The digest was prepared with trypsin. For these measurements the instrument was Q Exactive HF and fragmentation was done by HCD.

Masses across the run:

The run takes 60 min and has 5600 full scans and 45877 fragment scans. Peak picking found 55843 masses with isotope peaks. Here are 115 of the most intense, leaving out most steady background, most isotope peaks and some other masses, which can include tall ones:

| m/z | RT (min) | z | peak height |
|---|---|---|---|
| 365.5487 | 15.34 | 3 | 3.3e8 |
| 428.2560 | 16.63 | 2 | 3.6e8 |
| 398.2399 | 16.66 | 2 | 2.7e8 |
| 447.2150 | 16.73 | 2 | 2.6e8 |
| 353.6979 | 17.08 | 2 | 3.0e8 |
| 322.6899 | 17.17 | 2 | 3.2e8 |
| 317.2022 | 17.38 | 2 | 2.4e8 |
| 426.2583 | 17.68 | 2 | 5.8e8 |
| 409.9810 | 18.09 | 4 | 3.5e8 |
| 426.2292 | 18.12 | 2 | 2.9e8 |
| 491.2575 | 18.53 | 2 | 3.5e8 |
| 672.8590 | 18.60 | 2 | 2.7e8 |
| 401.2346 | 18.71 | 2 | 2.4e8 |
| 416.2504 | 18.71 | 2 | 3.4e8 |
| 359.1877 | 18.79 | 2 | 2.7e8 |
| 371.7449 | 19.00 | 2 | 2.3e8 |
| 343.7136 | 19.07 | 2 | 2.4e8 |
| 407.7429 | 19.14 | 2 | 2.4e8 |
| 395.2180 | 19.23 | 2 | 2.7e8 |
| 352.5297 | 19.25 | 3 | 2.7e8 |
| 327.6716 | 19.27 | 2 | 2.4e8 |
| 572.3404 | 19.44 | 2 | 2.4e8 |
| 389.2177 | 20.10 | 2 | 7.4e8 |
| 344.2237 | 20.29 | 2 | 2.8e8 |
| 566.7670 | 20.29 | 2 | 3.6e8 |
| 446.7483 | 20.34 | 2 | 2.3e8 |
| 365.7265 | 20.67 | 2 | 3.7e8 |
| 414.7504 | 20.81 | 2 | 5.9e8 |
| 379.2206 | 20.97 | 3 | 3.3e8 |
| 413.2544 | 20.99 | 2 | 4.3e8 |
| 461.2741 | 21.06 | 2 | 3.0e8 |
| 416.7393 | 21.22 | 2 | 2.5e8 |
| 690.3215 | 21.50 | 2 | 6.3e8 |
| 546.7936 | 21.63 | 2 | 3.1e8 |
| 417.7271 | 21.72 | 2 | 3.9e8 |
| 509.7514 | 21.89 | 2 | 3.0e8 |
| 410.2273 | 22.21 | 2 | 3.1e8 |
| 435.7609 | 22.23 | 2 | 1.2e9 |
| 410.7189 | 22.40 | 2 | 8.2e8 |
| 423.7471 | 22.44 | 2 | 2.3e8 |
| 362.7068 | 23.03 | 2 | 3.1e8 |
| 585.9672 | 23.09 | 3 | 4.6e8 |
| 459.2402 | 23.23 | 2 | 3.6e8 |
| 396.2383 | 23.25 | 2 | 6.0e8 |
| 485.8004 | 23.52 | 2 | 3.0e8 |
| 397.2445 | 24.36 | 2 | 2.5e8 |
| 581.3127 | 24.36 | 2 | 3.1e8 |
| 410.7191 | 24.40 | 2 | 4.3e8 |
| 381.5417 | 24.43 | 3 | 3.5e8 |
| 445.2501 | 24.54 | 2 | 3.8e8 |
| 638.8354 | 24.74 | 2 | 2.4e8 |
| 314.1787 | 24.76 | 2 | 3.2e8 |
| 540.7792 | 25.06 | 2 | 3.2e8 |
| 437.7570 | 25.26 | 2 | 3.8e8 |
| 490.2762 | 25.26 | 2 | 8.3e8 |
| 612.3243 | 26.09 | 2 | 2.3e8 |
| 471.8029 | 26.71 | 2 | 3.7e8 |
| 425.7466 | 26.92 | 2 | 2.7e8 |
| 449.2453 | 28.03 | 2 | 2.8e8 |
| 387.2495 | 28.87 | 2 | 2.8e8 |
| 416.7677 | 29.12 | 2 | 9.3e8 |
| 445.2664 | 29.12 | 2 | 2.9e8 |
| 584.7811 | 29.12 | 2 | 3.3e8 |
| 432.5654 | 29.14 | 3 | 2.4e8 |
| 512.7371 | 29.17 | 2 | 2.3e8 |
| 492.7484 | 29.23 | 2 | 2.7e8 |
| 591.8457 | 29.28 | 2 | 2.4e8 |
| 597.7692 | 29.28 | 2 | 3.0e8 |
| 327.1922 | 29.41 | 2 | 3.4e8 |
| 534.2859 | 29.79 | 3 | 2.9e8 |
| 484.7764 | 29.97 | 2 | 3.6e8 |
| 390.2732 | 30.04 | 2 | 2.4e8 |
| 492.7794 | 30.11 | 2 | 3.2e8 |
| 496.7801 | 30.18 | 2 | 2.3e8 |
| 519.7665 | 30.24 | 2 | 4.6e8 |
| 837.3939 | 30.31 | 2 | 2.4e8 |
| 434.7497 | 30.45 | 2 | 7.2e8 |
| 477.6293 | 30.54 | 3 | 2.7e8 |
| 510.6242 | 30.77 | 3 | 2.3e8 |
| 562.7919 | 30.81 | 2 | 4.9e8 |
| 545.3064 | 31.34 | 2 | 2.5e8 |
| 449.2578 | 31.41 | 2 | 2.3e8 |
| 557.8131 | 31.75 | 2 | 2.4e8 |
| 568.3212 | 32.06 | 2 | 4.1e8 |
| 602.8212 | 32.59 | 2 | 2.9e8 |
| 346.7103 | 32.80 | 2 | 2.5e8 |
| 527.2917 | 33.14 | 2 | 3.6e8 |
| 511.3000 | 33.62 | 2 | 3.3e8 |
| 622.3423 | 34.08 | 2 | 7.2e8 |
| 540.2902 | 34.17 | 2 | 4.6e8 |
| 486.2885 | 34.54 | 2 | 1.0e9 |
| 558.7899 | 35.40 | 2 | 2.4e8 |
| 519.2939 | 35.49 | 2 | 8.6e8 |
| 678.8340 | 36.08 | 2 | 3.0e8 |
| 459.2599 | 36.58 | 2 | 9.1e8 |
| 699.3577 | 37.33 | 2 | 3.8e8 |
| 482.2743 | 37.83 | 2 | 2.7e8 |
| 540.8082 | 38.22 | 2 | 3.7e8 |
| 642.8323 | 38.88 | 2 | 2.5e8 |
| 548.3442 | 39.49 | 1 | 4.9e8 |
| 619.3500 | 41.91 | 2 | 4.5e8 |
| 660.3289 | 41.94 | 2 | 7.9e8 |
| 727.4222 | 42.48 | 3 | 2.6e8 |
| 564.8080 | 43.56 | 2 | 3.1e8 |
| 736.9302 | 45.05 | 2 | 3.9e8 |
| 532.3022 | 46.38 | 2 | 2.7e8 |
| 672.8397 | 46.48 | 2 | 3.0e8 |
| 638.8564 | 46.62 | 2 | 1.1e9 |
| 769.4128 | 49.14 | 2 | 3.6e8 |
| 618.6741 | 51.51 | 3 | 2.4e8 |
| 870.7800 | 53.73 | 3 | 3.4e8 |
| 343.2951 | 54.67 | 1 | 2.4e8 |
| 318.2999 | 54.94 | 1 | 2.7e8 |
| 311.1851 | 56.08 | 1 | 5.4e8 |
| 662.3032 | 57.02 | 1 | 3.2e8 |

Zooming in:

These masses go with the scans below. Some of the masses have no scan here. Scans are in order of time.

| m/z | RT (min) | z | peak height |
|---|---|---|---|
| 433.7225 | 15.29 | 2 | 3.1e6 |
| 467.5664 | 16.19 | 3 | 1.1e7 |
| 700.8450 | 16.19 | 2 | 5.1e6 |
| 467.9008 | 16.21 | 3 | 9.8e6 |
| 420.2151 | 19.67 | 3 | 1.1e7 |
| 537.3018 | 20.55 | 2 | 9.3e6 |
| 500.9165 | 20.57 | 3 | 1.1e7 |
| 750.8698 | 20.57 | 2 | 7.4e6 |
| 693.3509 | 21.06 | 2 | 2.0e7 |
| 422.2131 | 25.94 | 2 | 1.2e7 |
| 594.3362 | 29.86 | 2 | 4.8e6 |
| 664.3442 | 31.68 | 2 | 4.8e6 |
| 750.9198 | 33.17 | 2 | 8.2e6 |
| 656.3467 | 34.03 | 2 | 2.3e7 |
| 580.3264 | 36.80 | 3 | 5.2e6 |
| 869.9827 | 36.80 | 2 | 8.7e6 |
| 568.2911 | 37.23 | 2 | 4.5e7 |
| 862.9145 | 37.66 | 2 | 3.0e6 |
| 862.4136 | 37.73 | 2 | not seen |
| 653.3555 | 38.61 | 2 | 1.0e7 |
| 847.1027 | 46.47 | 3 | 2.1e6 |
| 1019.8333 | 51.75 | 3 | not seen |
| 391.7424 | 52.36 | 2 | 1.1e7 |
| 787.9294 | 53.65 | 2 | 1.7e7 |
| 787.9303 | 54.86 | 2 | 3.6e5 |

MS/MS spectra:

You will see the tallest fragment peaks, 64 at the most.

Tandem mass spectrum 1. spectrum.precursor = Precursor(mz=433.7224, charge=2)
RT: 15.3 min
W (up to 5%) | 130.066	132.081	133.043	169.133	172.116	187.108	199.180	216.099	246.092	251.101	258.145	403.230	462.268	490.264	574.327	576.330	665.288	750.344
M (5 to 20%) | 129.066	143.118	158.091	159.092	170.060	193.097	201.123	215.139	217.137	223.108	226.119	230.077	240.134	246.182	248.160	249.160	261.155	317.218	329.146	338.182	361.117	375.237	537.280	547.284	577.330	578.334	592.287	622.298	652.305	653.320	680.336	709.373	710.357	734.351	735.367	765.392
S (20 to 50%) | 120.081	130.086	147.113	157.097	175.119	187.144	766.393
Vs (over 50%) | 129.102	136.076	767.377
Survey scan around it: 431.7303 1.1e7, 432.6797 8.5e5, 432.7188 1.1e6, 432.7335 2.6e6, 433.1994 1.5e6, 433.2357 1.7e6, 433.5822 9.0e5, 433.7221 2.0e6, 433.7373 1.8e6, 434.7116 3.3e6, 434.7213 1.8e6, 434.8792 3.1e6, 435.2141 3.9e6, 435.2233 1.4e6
Proposed sequence: VSNYIDR 65%
Ions assigned: 175.119 y1, 403.230 y3, 680.336 y5, 187.108 b2, 158.091 y1-NH3, 750.344 y6-NH3, 136.076 Imm-Y

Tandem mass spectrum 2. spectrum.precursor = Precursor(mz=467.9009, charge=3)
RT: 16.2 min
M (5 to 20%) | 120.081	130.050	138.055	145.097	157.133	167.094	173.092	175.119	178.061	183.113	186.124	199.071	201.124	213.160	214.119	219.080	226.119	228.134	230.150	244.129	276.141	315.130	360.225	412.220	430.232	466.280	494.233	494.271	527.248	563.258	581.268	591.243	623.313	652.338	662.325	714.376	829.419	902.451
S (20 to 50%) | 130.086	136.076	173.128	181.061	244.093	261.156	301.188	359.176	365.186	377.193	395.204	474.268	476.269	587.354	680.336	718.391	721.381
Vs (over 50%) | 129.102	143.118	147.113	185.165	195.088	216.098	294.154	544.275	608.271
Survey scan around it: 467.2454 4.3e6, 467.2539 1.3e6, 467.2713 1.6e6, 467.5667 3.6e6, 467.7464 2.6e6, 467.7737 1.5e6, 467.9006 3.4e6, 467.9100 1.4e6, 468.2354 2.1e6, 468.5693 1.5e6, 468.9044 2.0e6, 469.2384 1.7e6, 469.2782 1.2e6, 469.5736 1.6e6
Proposed sequence: GHVTVEGINEAM(+15.99)K as its M+1 isotope 99%
Ions assigned: 147.113 y1, 365.186 y3, 494.233 y4, 608.271 y5, 195.088 b2, 294.154 b3, 395.204 b4, 494.271 b5, 623.313 b6, 680.336 b7, 129.102 y1-H2O, 130.086 y1-NH3, 230.150 y2-CH4SO, 301.188 y3-CH4SO, 430.232 y4-CH4SO, 544.275 y5-CH4SO, 591.243 y5-NH3, 714.376 y7-CH4SO, 377.193 b4-H2O, 662.325 b7-H2O, 167.094 a2, 466.280 a5, 652.338 a7, 315.130 int. NEA

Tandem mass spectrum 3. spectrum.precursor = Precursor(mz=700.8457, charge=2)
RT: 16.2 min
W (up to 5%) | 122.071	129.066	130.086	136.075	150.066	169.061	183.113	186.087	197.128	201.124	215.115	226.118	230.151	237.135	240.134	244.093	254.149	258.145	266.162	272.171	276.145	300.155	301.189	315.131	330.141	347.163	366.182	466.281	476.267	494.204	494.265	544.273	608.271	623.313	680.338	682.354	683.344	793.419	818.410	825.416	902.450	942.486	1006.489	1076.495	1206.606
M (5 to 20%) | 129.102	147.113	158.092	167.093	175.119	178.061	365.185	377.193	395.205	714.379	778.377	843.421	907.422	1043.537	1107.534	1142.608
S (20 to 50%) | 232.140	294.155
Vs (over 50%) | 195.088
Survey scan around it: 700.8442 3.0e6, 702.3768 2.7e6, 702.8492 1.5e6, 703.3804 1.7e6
Proposed sequence: GHVTVEGINEAM(+15.99)K 99%
Ions assigned: 147.113 y1, 365.185 y3, 608.271 y5, 778.377 y7, 907.422 y8, 1006.489 y9, 1206.606 y11, 195.088 b2, 294.155 b3, 395.205 b4, 494.265 b5, 623.313 b6, 680.338 b7, 793.419 b8, 1107.534 b11, 129.102 y1-H2O, 130.086 y1-NH3, 230.151 y2-CH4SO, 301.189 y3-CH4SO, 544.273 y5-CH4SO, 714.379 y7-CH4SO, 843.421 y8-CH4SO, 942.486 y9-CH4SO, 1043.537 y10-CH4SO, 1142.608 y11-CH4SO, 276.145 b3-H2O, 377.193 b4-H2O, 476.267 b5-H2O, 167.093 a2, 266.162 a3, 183.113 int. VT-H2O, 201.124 int. VT, 237.135 int. HV, 244.093 int. NE, 300.155 int. EGI, 315.131 int. NEA

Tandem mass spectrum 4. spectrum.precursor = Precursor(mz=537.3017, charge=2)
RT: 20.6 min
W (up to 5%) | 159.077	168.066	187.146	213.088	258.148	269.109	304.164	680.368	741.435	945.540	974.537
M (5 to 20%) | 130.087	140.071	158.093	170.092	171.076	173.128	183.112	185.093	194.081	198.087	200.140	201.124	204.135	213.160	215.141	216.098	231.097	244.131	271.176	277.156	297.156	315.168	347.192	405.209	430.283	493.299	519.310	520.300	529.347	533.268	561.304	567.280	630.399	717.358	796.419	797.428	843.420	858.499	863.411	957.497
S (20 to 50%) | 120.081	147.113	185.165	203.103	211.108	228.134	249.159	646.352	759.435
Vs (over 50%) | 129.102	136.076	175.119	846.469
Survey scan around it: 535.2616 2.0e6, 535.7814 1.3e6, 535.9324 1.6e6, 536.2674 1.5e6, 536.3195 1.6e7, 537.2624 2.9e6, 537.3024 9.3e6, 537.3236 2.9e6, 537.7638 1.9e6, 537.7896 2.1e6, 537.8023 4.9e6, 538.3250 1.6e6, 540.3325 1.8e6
Proposed sequence: VQSLLQTER 99%
Ions assigned: 175.119 y1, 304.164 y2, 405.209 y3, 533.268 y4, 646.352 y5, 759.435 y6, 846.469 y7, 228.134 b2, 315.168 b3, 158.093 y1-NH3, 957.497 y8-NH3, 211.108 b2-NH3, 297.156 b3-H2O, 200.140 a2

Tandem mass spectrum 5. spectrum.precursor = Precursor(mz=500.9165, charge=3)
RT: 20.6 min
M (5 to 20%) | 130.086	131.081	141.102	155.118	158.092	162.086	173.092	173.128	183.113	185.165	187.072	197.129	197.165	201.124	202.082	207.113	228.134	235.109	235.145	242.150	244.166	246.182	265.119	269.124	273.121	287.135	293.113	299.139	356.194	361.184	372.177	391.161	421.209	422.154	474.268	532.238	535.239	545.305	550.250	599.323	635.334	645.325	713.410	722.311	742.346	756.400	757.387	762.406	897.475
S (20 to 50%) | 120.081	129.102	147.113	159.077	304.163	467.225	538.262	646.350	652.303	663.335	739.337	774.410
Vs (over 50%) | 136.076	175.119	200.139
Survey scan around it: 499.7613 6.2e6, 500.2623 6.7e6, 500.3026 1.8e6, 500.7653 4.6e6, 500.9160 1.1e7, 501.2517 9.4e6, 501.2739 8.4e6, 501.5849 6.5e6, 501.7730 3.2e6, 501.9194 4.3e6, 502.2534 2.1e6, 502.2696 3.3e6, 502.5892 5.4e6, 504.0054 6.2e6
Proposed sequence: KYEELVSNAYER 99%
Ions assigned: 175.119 y1, 304.163 y2, 467.225 y3, 538.262 y4, 652.303 y5, 739.337 y6, 421.209 b3, 550.250 b4, 663.335 b5, 762.406 b6, 158.092 y1-NH3, 287.135 y2-NH3, 722.311 y6-NH3, 532.238 b4-H2O, 645.325 b5-H2O, 273.121 int. SNA, 372.177 int. EEL, 422.154 int. YEE, 535.239 int. YEEL, 136.076 Imm-Y
Likely also present: NLQTALGER, 2+, precursor 501.27. Ions: 228.134 b2, 356.194 b3, 361.184 y3, 474.268 y4, 545.305 y5, 646.350 y6, 774.410 y7

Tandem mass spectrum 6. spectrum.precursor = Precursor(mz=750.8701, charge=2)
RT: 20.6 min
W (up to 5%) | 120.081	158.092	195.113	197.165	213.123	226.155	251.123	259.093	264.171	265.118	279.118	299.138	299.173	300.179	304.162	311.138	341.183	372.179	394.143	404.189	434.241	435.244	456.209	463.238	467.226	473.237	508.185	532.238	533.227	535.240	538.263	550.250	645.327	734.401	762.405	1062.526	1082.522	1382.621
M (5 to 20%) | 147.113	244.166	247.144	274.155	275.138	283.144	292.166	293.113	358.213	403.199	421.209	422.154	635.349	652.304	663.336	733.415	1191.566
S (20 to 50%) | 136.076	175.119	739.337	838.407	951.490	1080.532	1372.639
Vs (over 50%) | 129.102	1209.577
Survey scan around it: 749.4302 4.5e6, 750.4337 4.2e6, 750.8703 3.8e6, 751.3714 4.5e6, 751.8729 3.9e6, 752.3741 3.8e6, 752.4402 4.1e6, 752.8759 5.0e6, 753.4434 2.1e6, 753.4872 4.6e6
Same neutral mass as scan 5, at another charge and at about the same time. The peaks in common include scan 5's b5, b6, y1, y2, y3, y4, y5 and y6.
Proposed sequence: KYEELVSNAYER 99%
Ions assigned: 175.119 y1, 304.162 y2, 467.226 y3, 538.263 y4, 652.304 y5, 739.337 y6, 838.407 y7, 951.490 y8, 1080.532 y9, 1209.577 y10, 1372.639 y11, 292.166 b2, 421.209 b3, 550.250 b4, 663.336 b5, 762.405 b6, 158.092 y1-NH3, 1062.526 y9-H2O, 1191.566 y10-H2O, 274.155 b2-H2O, 275.138 b2-NH3, 403.199 b3-H2O, 532.238 b4-H2O, 533.227 b4-NH3, 645.327 b5-H2O, 473.237 b8-H2O^2, 264.171 a2, 259.093 int. EE, 265.118 int. YE-CO, 293.113 int. YE, 372.179 int. EEL, 422.154 int. YEE, 535.240 int. YEEL, 136.076 Imm-Y

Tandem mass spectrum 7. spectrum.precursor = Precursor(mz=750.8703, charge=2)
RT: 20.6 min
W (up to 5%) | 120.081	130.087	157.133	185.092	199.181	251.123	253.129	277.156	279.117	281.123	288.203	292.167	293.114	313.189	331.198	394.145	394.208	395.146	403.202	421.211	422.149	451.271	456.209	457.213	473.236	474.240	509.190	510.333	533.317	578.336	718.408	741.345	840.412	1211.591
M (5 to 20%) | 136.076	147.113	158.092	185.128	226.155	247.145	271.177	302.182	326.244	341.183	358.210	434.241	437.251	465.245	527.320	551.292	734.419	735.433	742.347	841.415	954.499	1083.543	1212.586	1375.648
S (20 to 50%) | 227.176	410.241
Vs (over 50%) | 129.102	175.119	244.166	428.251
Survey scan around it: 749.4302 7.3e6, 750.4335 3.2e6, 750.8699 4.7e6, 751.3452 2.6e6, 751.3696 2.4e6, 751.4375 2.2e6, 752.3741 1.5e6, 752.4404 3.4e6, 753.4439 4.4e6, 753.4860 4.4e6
Same precursor as scan 6 and at about the same time. Recurring here: that scan's b2, b3 and y1.
Proposed sequence: KYEELVSNAYER 90%
Ions assigned: 175.119 y1, 292.167 b2, 421.211 b3, 158.092 y1-NH3, 403.202 b3-H2O, 473.236 b8-H2O^2, 742.347 precursor-NH3^2, 136.076 Imm-Y

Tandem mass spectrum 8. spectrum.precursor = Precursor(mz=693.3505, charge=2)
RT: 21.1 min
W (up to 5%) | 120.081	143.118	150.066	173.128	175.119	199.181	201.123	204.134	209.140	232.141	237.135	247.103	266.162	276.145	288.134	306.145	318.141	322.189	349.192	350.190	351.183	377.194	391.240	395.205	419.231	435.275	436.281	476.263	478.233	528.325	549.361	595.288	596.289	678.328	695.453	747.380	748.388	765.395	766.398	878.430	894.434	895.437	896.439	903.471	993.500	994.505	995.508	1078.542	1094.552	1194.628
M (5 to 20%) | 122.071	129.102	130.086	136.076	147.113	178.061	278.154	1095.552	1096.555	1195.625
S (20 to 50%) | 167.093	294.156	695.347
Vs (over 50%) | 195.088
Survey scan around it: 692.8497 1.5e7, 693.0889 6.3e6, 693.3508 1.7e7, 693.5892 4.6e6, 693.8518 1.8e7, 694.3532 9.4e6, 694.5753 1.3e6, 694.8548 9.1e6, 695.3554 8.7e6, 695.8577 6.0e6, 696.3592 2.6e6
Proposed sequence: GHVTVEGINEAMK as its M+1 isotope 95%
Ions assigned: 147.113 y1, 278.154 y2, 349.192 y3, 478.233 y4, 195.088 b2, 294.156 b3, 395.205 b4, 129.102 y1-H2O, 130.086 y1-NH3, 276.145 b3-H2O, 377.194 b4-H2O, 476.263 b5-H2O, 167.093 a2, 266.162 a3, 173.128 int. VT-CO, 201.123 int. VT, 209.140 int. HV-CO, 237.135 int. HV

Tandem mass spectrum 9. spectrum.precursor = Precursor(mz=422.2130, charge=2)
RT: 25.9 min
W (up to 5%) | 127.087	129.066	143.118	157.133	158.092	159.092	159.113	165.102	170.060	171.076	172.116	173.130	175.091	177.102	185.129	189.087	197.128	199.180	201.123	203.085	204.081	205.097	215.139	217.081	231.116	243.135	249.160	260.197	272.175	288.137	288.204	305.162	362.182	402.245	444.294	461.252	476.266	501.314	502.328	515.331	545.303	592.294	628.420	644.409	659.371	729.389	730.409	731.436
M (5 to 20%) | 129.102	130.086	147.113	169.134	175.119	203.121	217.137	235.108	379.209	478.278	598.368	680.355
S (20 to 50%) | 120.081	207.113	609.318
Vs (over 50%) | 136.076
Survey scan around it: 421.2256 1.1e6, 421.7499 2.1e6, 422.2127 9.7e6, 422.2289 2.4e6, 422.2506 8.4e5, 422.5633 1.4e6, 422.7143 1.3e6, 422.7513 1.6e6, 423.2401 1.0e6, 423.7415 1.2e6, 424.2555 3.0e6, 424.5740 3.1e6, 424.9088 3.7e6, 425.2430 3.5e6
Proposed sequence: YAMVGFR 98%
Ions assigned: 175.119 y1, 379.209 y3, 478.278 y4, 609.318 y5, 305.162 y5^2, 680.355 y6, 235.108 b2, 158.092 y1-NH3, 362.182 y3-NH3, 461.252 y4-NH3, 592.294 y5-NH3, 207.113 a2, 175.091 int. AM-CO, 177.102 int. GF-CO, 203.085 int. AM, 203.121 int. MV-CO, 205.097 int. GF, 231.116 int. MV, 288.137 int. MVG, 120.081 Imm-F, 136.076 Imm-Y

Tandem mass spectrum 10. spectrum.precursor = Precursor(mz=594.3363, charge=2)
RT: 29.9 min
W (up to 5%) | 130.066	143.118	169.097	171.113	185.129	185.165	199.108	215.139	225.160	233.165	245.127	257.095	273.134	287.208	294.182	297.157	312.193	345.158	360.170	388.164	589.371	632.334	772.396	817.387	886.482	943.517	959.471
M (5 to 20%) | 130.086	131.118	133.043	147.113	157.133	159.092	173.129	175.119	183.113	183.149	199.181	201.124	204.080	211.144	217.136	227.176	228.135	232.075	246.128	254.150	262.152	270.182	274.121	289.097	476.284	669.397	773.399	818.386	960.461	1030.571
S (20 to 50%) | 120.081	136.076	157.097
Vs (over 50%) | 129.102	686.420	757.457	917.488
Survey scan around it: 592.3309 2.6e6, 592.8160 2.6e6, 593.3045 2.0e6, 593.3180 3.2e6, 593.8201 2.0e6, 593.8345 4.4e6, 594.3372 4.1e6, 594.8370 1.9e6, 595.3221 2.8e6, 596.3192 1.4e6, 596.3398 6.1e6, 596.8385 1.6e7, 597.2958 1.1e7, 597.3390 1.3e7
Proposed sequence: GVLC(+57.02)APITISR as its M+1 isotope 99%
Ions assigned: 175.119 y1, 262.152 y2, 476.284 y4, 589.371 y5, 686.420 y6, 757.457 y7, 917.488 y8, 1030.571 y9, 157.097 b2, 270.182 b3, 245.127 y2-NH3, 669.397 y6-NH3, 129.102 a2, 169.097 int. AP, 173.129 int. IS-CO, 183.113 int. IS-H2O, 183.149 int. PI-CO, 201.124 int. IS, 204.080 int. C(+57.02)A-CO, 211.144 int. PI, 215.139 int. IT, 232.075 int. C(+57.02)A, 246.128 int. LC(+57.02)-CO, 274.121 int. LC(+57.02), 294.182 int. PIT-H2O, 312.193 int. PIT, 345.158 int. LC(+57.02)A, 133.043 Imm-C(cam)

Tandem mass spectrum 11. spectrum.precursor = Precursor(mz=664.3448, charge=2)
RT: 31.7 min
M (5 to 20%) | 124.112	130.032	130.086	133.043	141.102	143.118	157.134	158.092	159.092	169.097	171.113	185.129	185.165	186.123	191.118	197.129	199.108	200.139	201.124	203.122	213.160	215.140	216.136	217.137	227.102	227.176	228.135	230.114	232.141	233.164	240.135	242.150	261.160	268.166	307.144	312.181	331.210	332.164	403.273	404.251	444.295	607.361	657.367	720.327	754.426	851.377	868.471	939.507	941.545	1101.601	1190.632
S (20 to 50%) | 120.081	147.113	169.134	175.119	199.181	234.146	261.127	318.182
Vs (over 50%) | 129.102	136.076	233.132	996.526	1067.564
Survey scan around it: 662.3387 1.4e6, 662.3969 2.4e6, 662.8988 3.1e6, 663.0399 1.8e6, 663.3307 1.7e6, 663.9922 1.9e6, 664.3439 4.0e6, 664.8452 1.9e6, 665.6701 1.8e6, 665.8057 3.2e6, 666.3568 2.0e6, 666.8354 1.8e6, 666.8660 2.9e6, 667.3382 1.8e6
Proposed sequence: M(+15.99)IAGANFYIVGR 99%
Ions assigned: 175.119 y1, 232.141 y2, 331.210 y3, 444.295 y4, 607.361 y5, 754.426 y6, 868.471 y7, 939.507 y8, 996.526 y9, 1067.564 y10, 261.127 b2, 332.164 b3, 158.092 y1-NH3, 197.129 b2-CH4SO, 268.166 b3-CH4SO, 233.132 a2, 157.134 int. IA-CO, 185.129 int. IA, 185.165 int. IV-CO, 213.160 int. IV, 242.150 int. IAG, 120.081 Imm-F, 136.076 Imm-Y

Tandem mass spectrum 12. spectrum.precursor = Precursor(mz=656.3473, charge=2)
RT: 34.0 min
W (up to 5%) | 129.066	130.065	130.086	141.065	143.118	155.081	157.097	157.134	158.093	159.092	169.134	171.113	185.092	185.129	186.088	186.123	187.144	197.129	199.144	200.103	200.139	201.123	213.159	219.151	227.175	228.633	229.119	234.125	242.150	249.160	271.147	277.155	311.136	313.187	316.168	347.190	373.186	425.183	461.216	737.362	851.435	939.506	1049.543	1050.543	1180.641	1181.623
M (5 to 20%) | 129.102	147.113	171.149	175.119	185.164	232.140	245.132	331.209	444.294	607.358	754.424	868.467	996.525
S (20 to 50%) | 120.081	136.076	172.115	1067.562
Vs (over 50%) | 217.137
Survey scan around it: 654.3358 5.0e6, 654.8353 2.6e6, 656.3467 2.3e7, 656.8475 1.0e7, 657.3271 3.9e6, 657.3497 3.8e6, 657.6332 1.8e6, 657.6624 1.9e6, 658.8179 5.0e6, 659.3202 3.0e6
Compared with scan 11, this peptide measures about 15.99 Da lighter. Shared peaks include that scan's y3, y4, y5, y6, y7, y8, y9 and y10. Moved by the same mass: that scan's b2 to 245.132, b3 to 316.168.
Proposed sequence: MIAGANFYIVGR 99%
Ions assigned: 175.119 y1, 232.140 y2, 331.209 y3, 444.294 y4, 607.358 y5, 754.424 y6, 868.467 y7, 939.506 y8, 996.525 y9, 1067.562 y10, 1180.641 y11, 245.132 b2, 316.168 b3, 373.186 b4, 158.093 y1-NH3, 851.435 y7-NH3, 1050.543 y10-NH3, 217.137 a2, 129.066 int. AG, 129.102 int. VG-CO, 157.097 int. VG, 157.134 int. IA-CO, 185.129 int. IA, 185.164 int. IV-CO, 186.088 int. AN, 200.103 int. AGA, 213.159 int. IV, 242.150 int. IAG, 249.160 int. YI-CO, 277.155 int. YI, 311.136 int. FY, 313.187 int. IAGA, 425.183 int. NFY, 120.081 Imm-F, 136.076 Imm-Y

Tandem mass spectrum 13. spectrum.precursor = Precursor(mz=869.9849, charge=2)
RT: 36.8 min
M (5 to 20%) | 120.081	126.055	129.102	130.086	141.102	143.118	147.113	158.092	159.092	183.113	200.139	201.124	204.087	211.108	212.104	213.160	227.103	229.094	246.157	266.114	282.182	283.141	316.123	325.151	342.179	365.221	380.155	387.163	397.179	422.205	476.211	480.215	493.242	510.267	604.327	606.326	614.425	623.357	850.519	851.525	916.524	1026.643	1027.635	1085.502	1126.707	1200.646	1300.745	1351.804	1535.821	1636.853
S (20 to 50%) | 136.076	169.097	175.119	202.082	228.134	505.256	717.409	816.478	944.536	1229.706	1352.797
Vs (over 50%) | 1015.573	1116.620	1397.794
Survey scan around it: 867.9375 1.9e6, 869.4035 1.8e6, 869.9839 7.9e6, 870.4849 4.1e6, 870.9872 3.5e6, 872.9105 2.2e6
Proposed sequence: INNPALTAQVLVC(+57.02)VAR 99%
Ions assigned: 175.119 y1, 246.157 y2, 505.256 y4, 604.327 y5, 717.409 y6, 816.478 y7, 944.536 y8, 1015.573 y9, 1116.620 y10, 1229.706 y11, 1300.745 y12, 1397.794 y13, 228.134 b2, 342.179 b3, 510.267 b5, 623.357 b6, 158.092 y1-NH3, 211.108 b2-NH3, 325.151 b3-NH3, 422.205 b4-NH3, 493.242 b5-NH3, 606.326 b6-NH3, 200.139 a2, 141.102 int. PA-CO, 169.097 int. PA, 212.104 int. NP, 213.160 int. VL, 229.094 int. NN, 282.182 int. PAL, 283.141 int. NPA

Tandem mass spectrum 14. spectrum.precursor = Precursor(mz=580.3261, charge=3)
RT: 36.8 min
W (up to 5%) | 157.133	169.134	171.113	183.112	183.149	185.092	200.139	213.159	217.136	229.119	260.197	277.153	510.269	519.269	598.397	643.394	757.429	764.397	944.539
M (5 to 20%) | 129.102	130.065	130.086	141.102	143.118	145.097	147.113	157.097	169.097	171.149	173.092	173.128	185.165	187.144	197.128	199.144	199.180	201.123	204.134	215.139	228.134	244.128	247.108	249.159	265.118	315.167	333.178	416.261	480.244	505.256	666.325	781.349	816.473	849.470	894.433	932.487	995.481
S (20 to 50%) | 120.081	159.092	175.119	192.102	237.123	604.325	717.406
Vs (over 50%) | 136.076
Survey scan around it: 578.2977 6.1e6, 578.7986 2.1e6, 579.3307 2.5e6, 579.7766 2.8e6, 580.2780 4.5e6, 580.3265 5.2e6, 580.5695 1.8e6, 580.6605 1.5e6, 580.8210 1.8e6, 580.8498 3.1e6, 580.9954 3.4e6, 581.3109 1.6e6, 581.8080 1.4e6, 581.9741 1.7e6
The same neutral mass as scan 13, in a different charge state and at about the same time. The peaks in common include scan 13's b2, b5, y1, y4, y5, y6, y7 and y8.
Proposed sequence: INNPALTAQVLVC(+57.02)VAR 99%
Ions assigned: 175.119 y1, 505.256 y4, 604.325 y5, 717.406 y6, 816.473 y7, 944.539 y8, 228.134 b2, 510.269 b5, 200.139 a2

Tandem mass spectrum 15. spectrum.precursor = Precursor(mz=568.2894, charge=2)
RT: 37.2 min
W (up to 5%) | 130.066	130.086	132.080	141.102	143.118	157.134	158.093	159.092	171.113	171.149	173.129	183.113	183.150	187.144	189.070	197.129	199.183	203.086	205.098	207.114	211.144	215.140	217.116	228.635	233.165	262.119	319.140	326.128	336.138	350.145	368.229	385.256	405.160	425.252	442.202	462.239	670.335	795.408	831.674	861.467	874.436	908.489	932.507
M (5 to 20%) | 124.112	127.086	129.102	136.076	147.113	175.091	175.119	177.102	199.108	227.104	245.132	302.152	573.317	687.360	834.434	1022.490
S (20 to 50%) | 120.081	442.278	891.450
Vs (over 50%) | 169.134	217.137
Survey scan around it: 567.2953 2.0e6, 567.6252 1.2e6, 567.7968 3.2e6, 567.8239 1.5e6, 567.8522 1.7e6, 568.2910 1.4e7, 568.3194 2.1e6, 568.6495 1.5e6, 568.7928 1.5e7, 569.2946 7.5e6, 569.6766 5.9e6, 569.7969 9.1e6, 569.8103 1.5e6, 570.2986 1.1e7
Proposed sequence: LMGFNMGPLR 99%
Ions assigned: 175.119 y1, 385.256 y3, 442.278 y4, 573.317 y5, 687.360 y6, 834.434 y7, 891.450 y8, 1022.490 y9, 245.132 b2, 302.152 b3, 158.093 y1-NH3, 368.229 y3-NH3, 425.252 y4-NH3, 670.335 y6-NH3, 217.137 a2, 177.102 int. GF-CO, 183.150 int. PL-CO, 189.070 int. MG, 205.098 int. GF, 211.144 int. PL, 262.119 int. FN, 319.140 int. GFN, 336.138 int. MGF, 120.081 Imm-F

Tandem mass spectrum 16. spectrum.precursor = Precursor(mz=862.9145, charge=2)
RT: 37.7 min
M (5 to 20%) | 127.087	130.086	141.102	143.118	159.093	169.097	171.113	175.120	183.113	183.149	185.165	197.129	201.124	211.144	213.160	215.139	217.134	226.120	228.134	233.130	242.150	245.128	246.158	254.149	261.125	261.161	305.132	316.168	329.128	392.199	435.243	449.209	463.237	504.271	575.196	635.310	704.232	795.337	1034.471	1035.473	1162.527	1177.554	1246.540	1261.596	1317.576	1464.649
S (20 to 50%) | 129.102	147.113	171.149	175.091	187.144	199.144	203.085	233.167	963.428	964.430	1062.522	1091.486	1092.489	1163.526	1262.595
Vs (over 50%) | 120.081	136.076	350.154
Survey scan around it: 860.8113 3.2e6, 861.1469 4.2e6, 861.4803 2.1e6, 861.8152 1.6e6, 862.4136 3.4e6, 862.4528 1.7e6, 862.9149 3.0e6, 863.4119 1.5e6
Proposed sequence: AMFIVAGAPAC(+57.02)MDELK as its M+1 isotope 99%
Ions assigned: 147.113 y1, 504.271 y4, 635.310 y5, 795.337 y6, 963.428 y8, 1034.471 y9, 1091.486 y10, 1162.527 y11, 1261.596 y12, 203.085 b2, 350.154 b3, 463.237 b4, 1464.649 b14, 129.102 y1-H2O, 130.086 y1-NH3, 1317.576 b13-H2O, 175.091 a2, 435.243 a4, 226.120 int. GAP, 228.134 int. VAG, 329.128 int. PAC(+57.02), 392.199 int. MFI, 575.196 int. PAC(+57.02)MD, 120.081 Imm-F, 964.430 y8 M+1, 1035.473 y9 M+1, 1092.489 y10 M+1, 1163.526 y11 M+1, 1262.595 y12 M+1

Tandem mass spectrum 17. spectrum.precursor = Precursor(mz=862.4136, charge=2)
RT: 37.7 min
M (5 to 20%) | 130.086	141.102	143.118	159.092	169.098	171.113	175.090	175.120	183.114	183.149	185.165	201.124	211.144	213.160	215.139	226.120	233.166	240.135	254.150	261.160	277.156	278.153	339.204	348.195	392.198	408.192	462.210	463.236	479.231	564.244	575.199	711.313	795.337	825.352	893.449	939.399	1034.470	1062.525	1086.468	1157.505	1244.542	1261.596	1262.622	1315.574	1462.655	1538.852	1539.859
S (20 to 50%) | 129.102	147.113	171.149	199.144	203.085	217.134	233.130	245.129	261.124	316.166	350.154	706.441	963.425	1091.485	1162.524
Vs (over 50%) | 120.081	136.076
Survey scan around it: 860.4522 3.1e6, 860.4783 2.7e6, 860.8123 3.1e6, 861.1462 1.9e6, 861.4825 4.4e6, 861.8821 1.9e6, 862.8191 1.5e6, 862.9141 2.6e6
Proposed sequence: AMFIVAGAPAC(+57.02)MDELK 99%
Ions assigned: 147.113 y1, 795.337 y6, 963.425 y8, 1034.470 y9, 1091.485 y10, 1162.524 y11, 1261.596 y12, 203.085 b2, 350.154 b3, 463.236 b4, 129.102 y1-H2O, 130.086 y1-NH3, 175.090 a2, 226.120 int. GAP, 240.135 int. APA, 392.198 int. MFI, 575.199 int. PAC(+57.02)MD, 120.081 Imm-F

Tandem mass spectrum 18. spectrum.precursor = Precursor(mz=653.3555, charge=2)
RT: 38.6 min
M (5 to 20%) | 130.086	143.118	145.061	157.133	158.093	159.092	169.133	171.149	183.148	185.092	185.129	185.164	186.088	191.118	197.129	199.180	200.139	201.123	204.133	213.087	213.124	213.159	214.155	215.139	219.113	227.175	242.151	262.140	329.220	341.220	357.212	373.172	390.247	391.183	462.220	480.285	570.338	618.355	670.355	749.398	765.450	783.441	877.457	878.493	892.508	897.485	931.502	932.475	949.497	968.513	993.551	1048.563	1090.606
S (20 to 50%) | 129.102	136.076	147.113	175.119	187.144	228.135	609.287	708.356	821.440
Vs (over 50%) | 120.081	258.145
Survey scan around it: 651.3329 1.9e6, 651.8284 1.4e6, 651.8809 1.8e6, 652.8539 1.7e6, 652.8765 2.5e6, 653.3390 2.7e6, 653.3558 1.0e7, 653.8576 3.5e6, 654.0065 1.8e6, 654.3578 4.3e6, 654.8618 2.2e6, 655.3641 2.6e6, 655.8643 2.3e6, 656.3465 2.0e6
Proposed sequence: SGLVQLVFAEDK 99%
Ions assigned: 147.113 y1, 262.140 y2, 391.183 y3, 462.220 y4, 609.287 y5, 708.356 y6, 821.440 y7, 949.497 y8, 1048.563 y9, 145.061 b2, 258.145 b3, 357.212 b4, 129.102 y1-H2O, 130.086 y1-NH3, 373.172 y3-H2O, 932.475 y8-NH3, 329.220 a4, 185.164 int. LV-CO, 191.118 int. FA-CO, 200.139 int. VQ-CO, 213.159 int. LV, 214.155 int. QL-CO, 219.113 int. FA, 228.135 int. VQ, 242.151 int. QL, 341.220 int. LVQ, 120.081 Imm-F

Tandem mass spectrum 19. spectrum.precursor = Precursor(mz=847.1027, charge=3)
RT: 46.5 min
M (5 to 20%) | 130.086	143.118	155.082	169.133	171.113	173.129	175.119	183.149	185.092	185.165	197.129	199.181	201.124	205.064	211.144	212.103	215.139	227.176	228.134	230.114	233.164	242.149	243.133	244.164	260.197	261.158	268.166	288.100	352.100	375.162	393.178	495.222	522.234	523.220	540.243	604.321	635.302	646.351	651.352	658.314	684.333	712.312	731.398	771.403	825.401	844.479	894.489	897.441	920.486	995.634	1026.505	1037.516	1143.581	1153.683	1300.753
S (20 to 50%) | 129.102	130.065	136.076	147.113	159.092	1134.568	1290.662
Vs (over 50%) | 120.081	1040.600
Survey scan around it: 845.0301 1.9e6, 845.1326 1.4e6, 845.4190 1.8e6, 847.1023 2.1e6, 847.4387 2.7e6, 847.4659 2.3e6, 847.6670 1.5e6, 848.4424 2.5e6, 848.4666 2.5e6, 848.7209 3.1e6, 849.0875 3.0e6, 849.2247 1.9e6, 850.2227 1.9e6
Proposed sequence: RISDGEIWSVFIPGLEEGEIYK as its M+2 isotope 90%
Ions assigned: 147.113 y1, 1037.516 y9, 1134.568 y10, 658.314 b6, 771.403 b7, 1143.581 b10, 129.102 y1-H2O, 130.086 y1-NH3, 1026.505 b9-H2O, 268.166 int. IPG, 120.081 Imm-F, 136.076 Imm-Y, 159.092 Imm-W

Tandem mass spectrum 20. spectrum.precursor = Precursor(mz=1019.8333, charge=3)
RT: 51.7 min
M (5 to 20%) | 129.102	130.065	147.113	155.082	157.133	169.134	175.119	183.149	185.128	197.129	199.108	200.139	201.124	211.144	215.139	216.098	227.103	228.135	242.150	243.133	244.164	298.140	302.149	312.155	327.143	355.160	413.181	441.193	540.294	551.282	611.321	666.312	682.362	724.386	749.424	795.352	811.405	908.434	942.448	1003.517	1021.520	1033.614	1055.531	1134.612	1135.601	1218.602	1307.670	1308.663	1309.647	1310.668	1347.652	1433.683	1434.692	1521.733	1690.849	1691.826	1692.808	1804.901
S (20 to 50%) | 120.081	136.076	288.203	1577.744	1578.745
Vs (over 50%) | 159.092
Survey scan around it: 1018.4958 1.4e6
Proposed sequence: ASWPEAGPVDEILIGSSQYLMEAAHDLR as its M+2 isotope 90%
Ions assigned: 175.119 y1, 288.203 y2, 540.294 y4, 611.321 y5, 682.362 y6, 811.405 y7, 942.448 y8, 1055.531 y9, 1218.602 y10, 1433.683 y12, 1577.744 y14, 1690.849 y15, 327.143 b3-H2O, 1347.652 b13-H2O, 1691.826 b17-H2O, 155.082 int. GP, 169.134 int. PV-CO, 197.129 int. PV, 199.108 int. PE-CO, 215.139 int. EI-CO, 216.098 int. SQ, 227.103 int. PE, 243.133 int. EI, 298.140 int. PEA, 312.155 int. PVD, 355.160 int. PEAG, 413.181 int. WPE, 551.282 int. PEAGPV, 136.076 Imm-Y, 159.092 Imm-W, 1434.692 y12 M+1, 1578.745 y14 M+1

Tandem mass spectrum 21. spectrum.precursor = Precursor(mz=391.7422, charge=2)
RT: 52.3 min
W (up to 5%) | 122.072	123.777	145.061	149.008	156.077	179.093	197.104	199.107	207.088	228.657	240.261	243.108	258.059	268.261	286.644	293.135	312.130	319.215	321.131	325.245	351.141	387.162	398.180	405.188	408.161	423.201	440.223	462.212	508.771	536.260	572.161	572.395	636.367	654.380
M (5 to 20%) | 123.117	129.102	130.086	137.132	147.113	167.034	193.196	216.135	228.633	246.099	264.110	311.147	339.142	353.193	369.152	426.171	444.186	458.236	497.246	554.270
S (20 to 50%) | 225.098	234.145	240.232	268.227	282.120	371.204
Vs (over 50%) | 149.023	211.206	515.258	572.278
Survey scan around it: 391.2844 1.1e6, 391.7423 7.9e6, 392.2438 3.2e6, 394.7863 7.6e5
Proposed sequence: none found

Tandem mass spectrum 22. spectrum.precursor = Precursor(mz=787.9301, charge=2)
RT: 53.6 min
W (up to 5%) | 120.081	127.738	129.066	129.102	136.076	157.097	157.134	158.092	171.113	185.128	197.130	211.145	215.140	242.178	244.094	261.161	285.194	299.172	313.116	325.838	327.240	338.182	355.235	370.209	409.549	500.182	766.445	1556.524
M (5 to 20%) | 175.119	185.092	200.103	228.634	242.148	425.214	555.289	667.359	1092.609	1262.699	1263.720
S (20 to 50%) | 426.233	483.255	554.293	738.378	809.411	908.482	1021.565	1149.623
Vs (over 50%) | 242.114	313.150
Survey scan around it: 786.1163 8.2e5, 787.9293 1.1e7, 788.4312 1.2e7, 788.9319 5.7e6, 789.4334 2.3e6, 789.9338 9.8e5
Proposed sequence: (+42.01)-AAGALGALVAALESYR 99%
Ions assigned: 175.119 y1, 338.182 y2, 425.214 y3, 738.378 y6, 809.411 y7, 908.482 y8, 1021.565 y9, 1092.609 y10, 1149.623 y11, 1262.699 y12, 185.092 b2, 242.114 b3, 313.150 b4, 426.233 b5, 483.255 b6, 554.293 b7, 766.445 b9, 158.092 y1-NH3, 157.097 a2, 129.066 int. AG, 157.134 int. AL-CO, 171.113 int. LG, 185.128 int. AL, 200.103 int. AGA, 242.148 int. GAL, 299.172 int. GALG, 355.235 int. LGAL, 136.076 Imm-Y

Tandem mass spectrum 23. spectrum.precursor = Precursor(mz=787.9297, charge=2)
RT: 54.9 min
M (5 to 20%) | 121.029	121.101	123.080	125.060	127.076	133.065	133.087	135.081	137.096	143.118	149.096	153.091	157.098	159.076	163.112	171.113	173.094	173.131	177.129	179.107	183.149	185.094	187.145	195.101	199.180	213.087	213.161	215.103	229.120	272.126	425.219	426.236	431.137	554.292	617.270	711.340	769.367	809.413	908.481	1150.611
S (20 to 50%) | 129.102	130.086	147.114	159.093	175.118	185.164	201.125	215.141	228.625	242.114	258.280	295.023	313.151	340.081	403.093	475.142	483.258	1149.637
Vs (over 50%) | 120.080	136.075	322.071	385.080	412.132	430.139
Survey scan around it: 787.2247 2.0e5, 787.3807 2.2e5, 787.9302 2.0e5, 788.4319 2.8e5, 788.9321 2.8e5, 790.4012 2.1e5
The same precursor as scan 22. The peaks in common include scan 22's b5, b6, b7, y1, y3, y7, y8 and y11.
Proposed sequence: (+42.01)-AAGALGALVAALESYR 99%
Ions assigned: 175.118 y1, 425.219 y3, 809.413 y7, 908.481 y8, 1149.637 y11, 185.094 b2, 242.114 b3, 313.151 b4, 426.236 b5, 483.258 b6, 554.292 b7, 157.098 a2, 136.075 Imm-Y

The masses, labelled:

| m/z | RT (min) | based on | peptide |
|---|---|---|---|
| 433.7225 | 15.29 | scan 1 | VSNYIDR (uncertain) |
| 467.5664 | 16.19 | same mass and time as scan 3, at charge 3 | GHVTVEGINEAM(+15.99)K |
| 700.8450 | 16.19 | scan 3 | GHVTVEGINEAM(+15.99)K |
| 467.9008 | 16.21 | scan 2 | GHVTVEGINEAM(+15.99)K as its M+1 isotope |
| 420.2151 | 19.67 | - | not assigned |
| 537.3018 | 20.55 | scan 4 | VQSLLQTER |
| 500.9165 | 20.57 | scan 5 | KYEELVSNAYER |
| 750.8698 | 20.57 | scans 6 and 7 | KYEELVSNAYER |
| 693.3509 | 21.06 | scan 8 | GHVTVEGINEAMK as its M+1 isotope |
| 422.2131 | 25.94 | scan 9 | YAMVGFR |
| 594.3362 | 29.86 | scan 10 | GVLC(+57.02)APITISR as its M+1 isotope |
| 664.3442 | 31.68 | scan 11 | M(+15.99)IAGANFYIVGR |
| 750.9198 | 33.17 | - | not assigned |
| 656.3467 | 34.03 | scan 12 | MIAGANFYIVGR |
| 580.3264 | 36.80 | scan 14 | INNPALTAQVLVC(+57.02)VAR |
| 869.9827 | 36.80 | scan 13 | INNPALTAQVLVC(+57.02)VAR |
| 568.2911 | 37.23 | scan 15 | LMGFNMGPLR |
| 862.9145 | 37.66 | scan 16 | AMFIVAGAPAC(+57.02)MDELK as its M+1 isotope |
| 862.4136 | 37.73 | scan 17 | AMFIVAGAPAC(+57.02)MDELK |
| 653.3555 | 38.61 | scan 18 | SGLVQLVFAEDK |
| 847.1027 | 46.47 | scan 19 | RISDGEIWSVFIPGLEEGEIYK as its M+2 isotope |
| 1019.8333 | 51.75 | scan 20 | ASWPEAGPVDEILIGSSQYLMEAAHDLR as its M+2 isotope |
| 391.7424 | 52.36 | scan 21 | not assigned |
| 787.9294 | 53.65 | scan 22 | (+42.01)-AAGALGALVAALESYR |
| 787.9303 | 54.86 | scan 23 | (+42.01)-AAGALGALVAALESYR |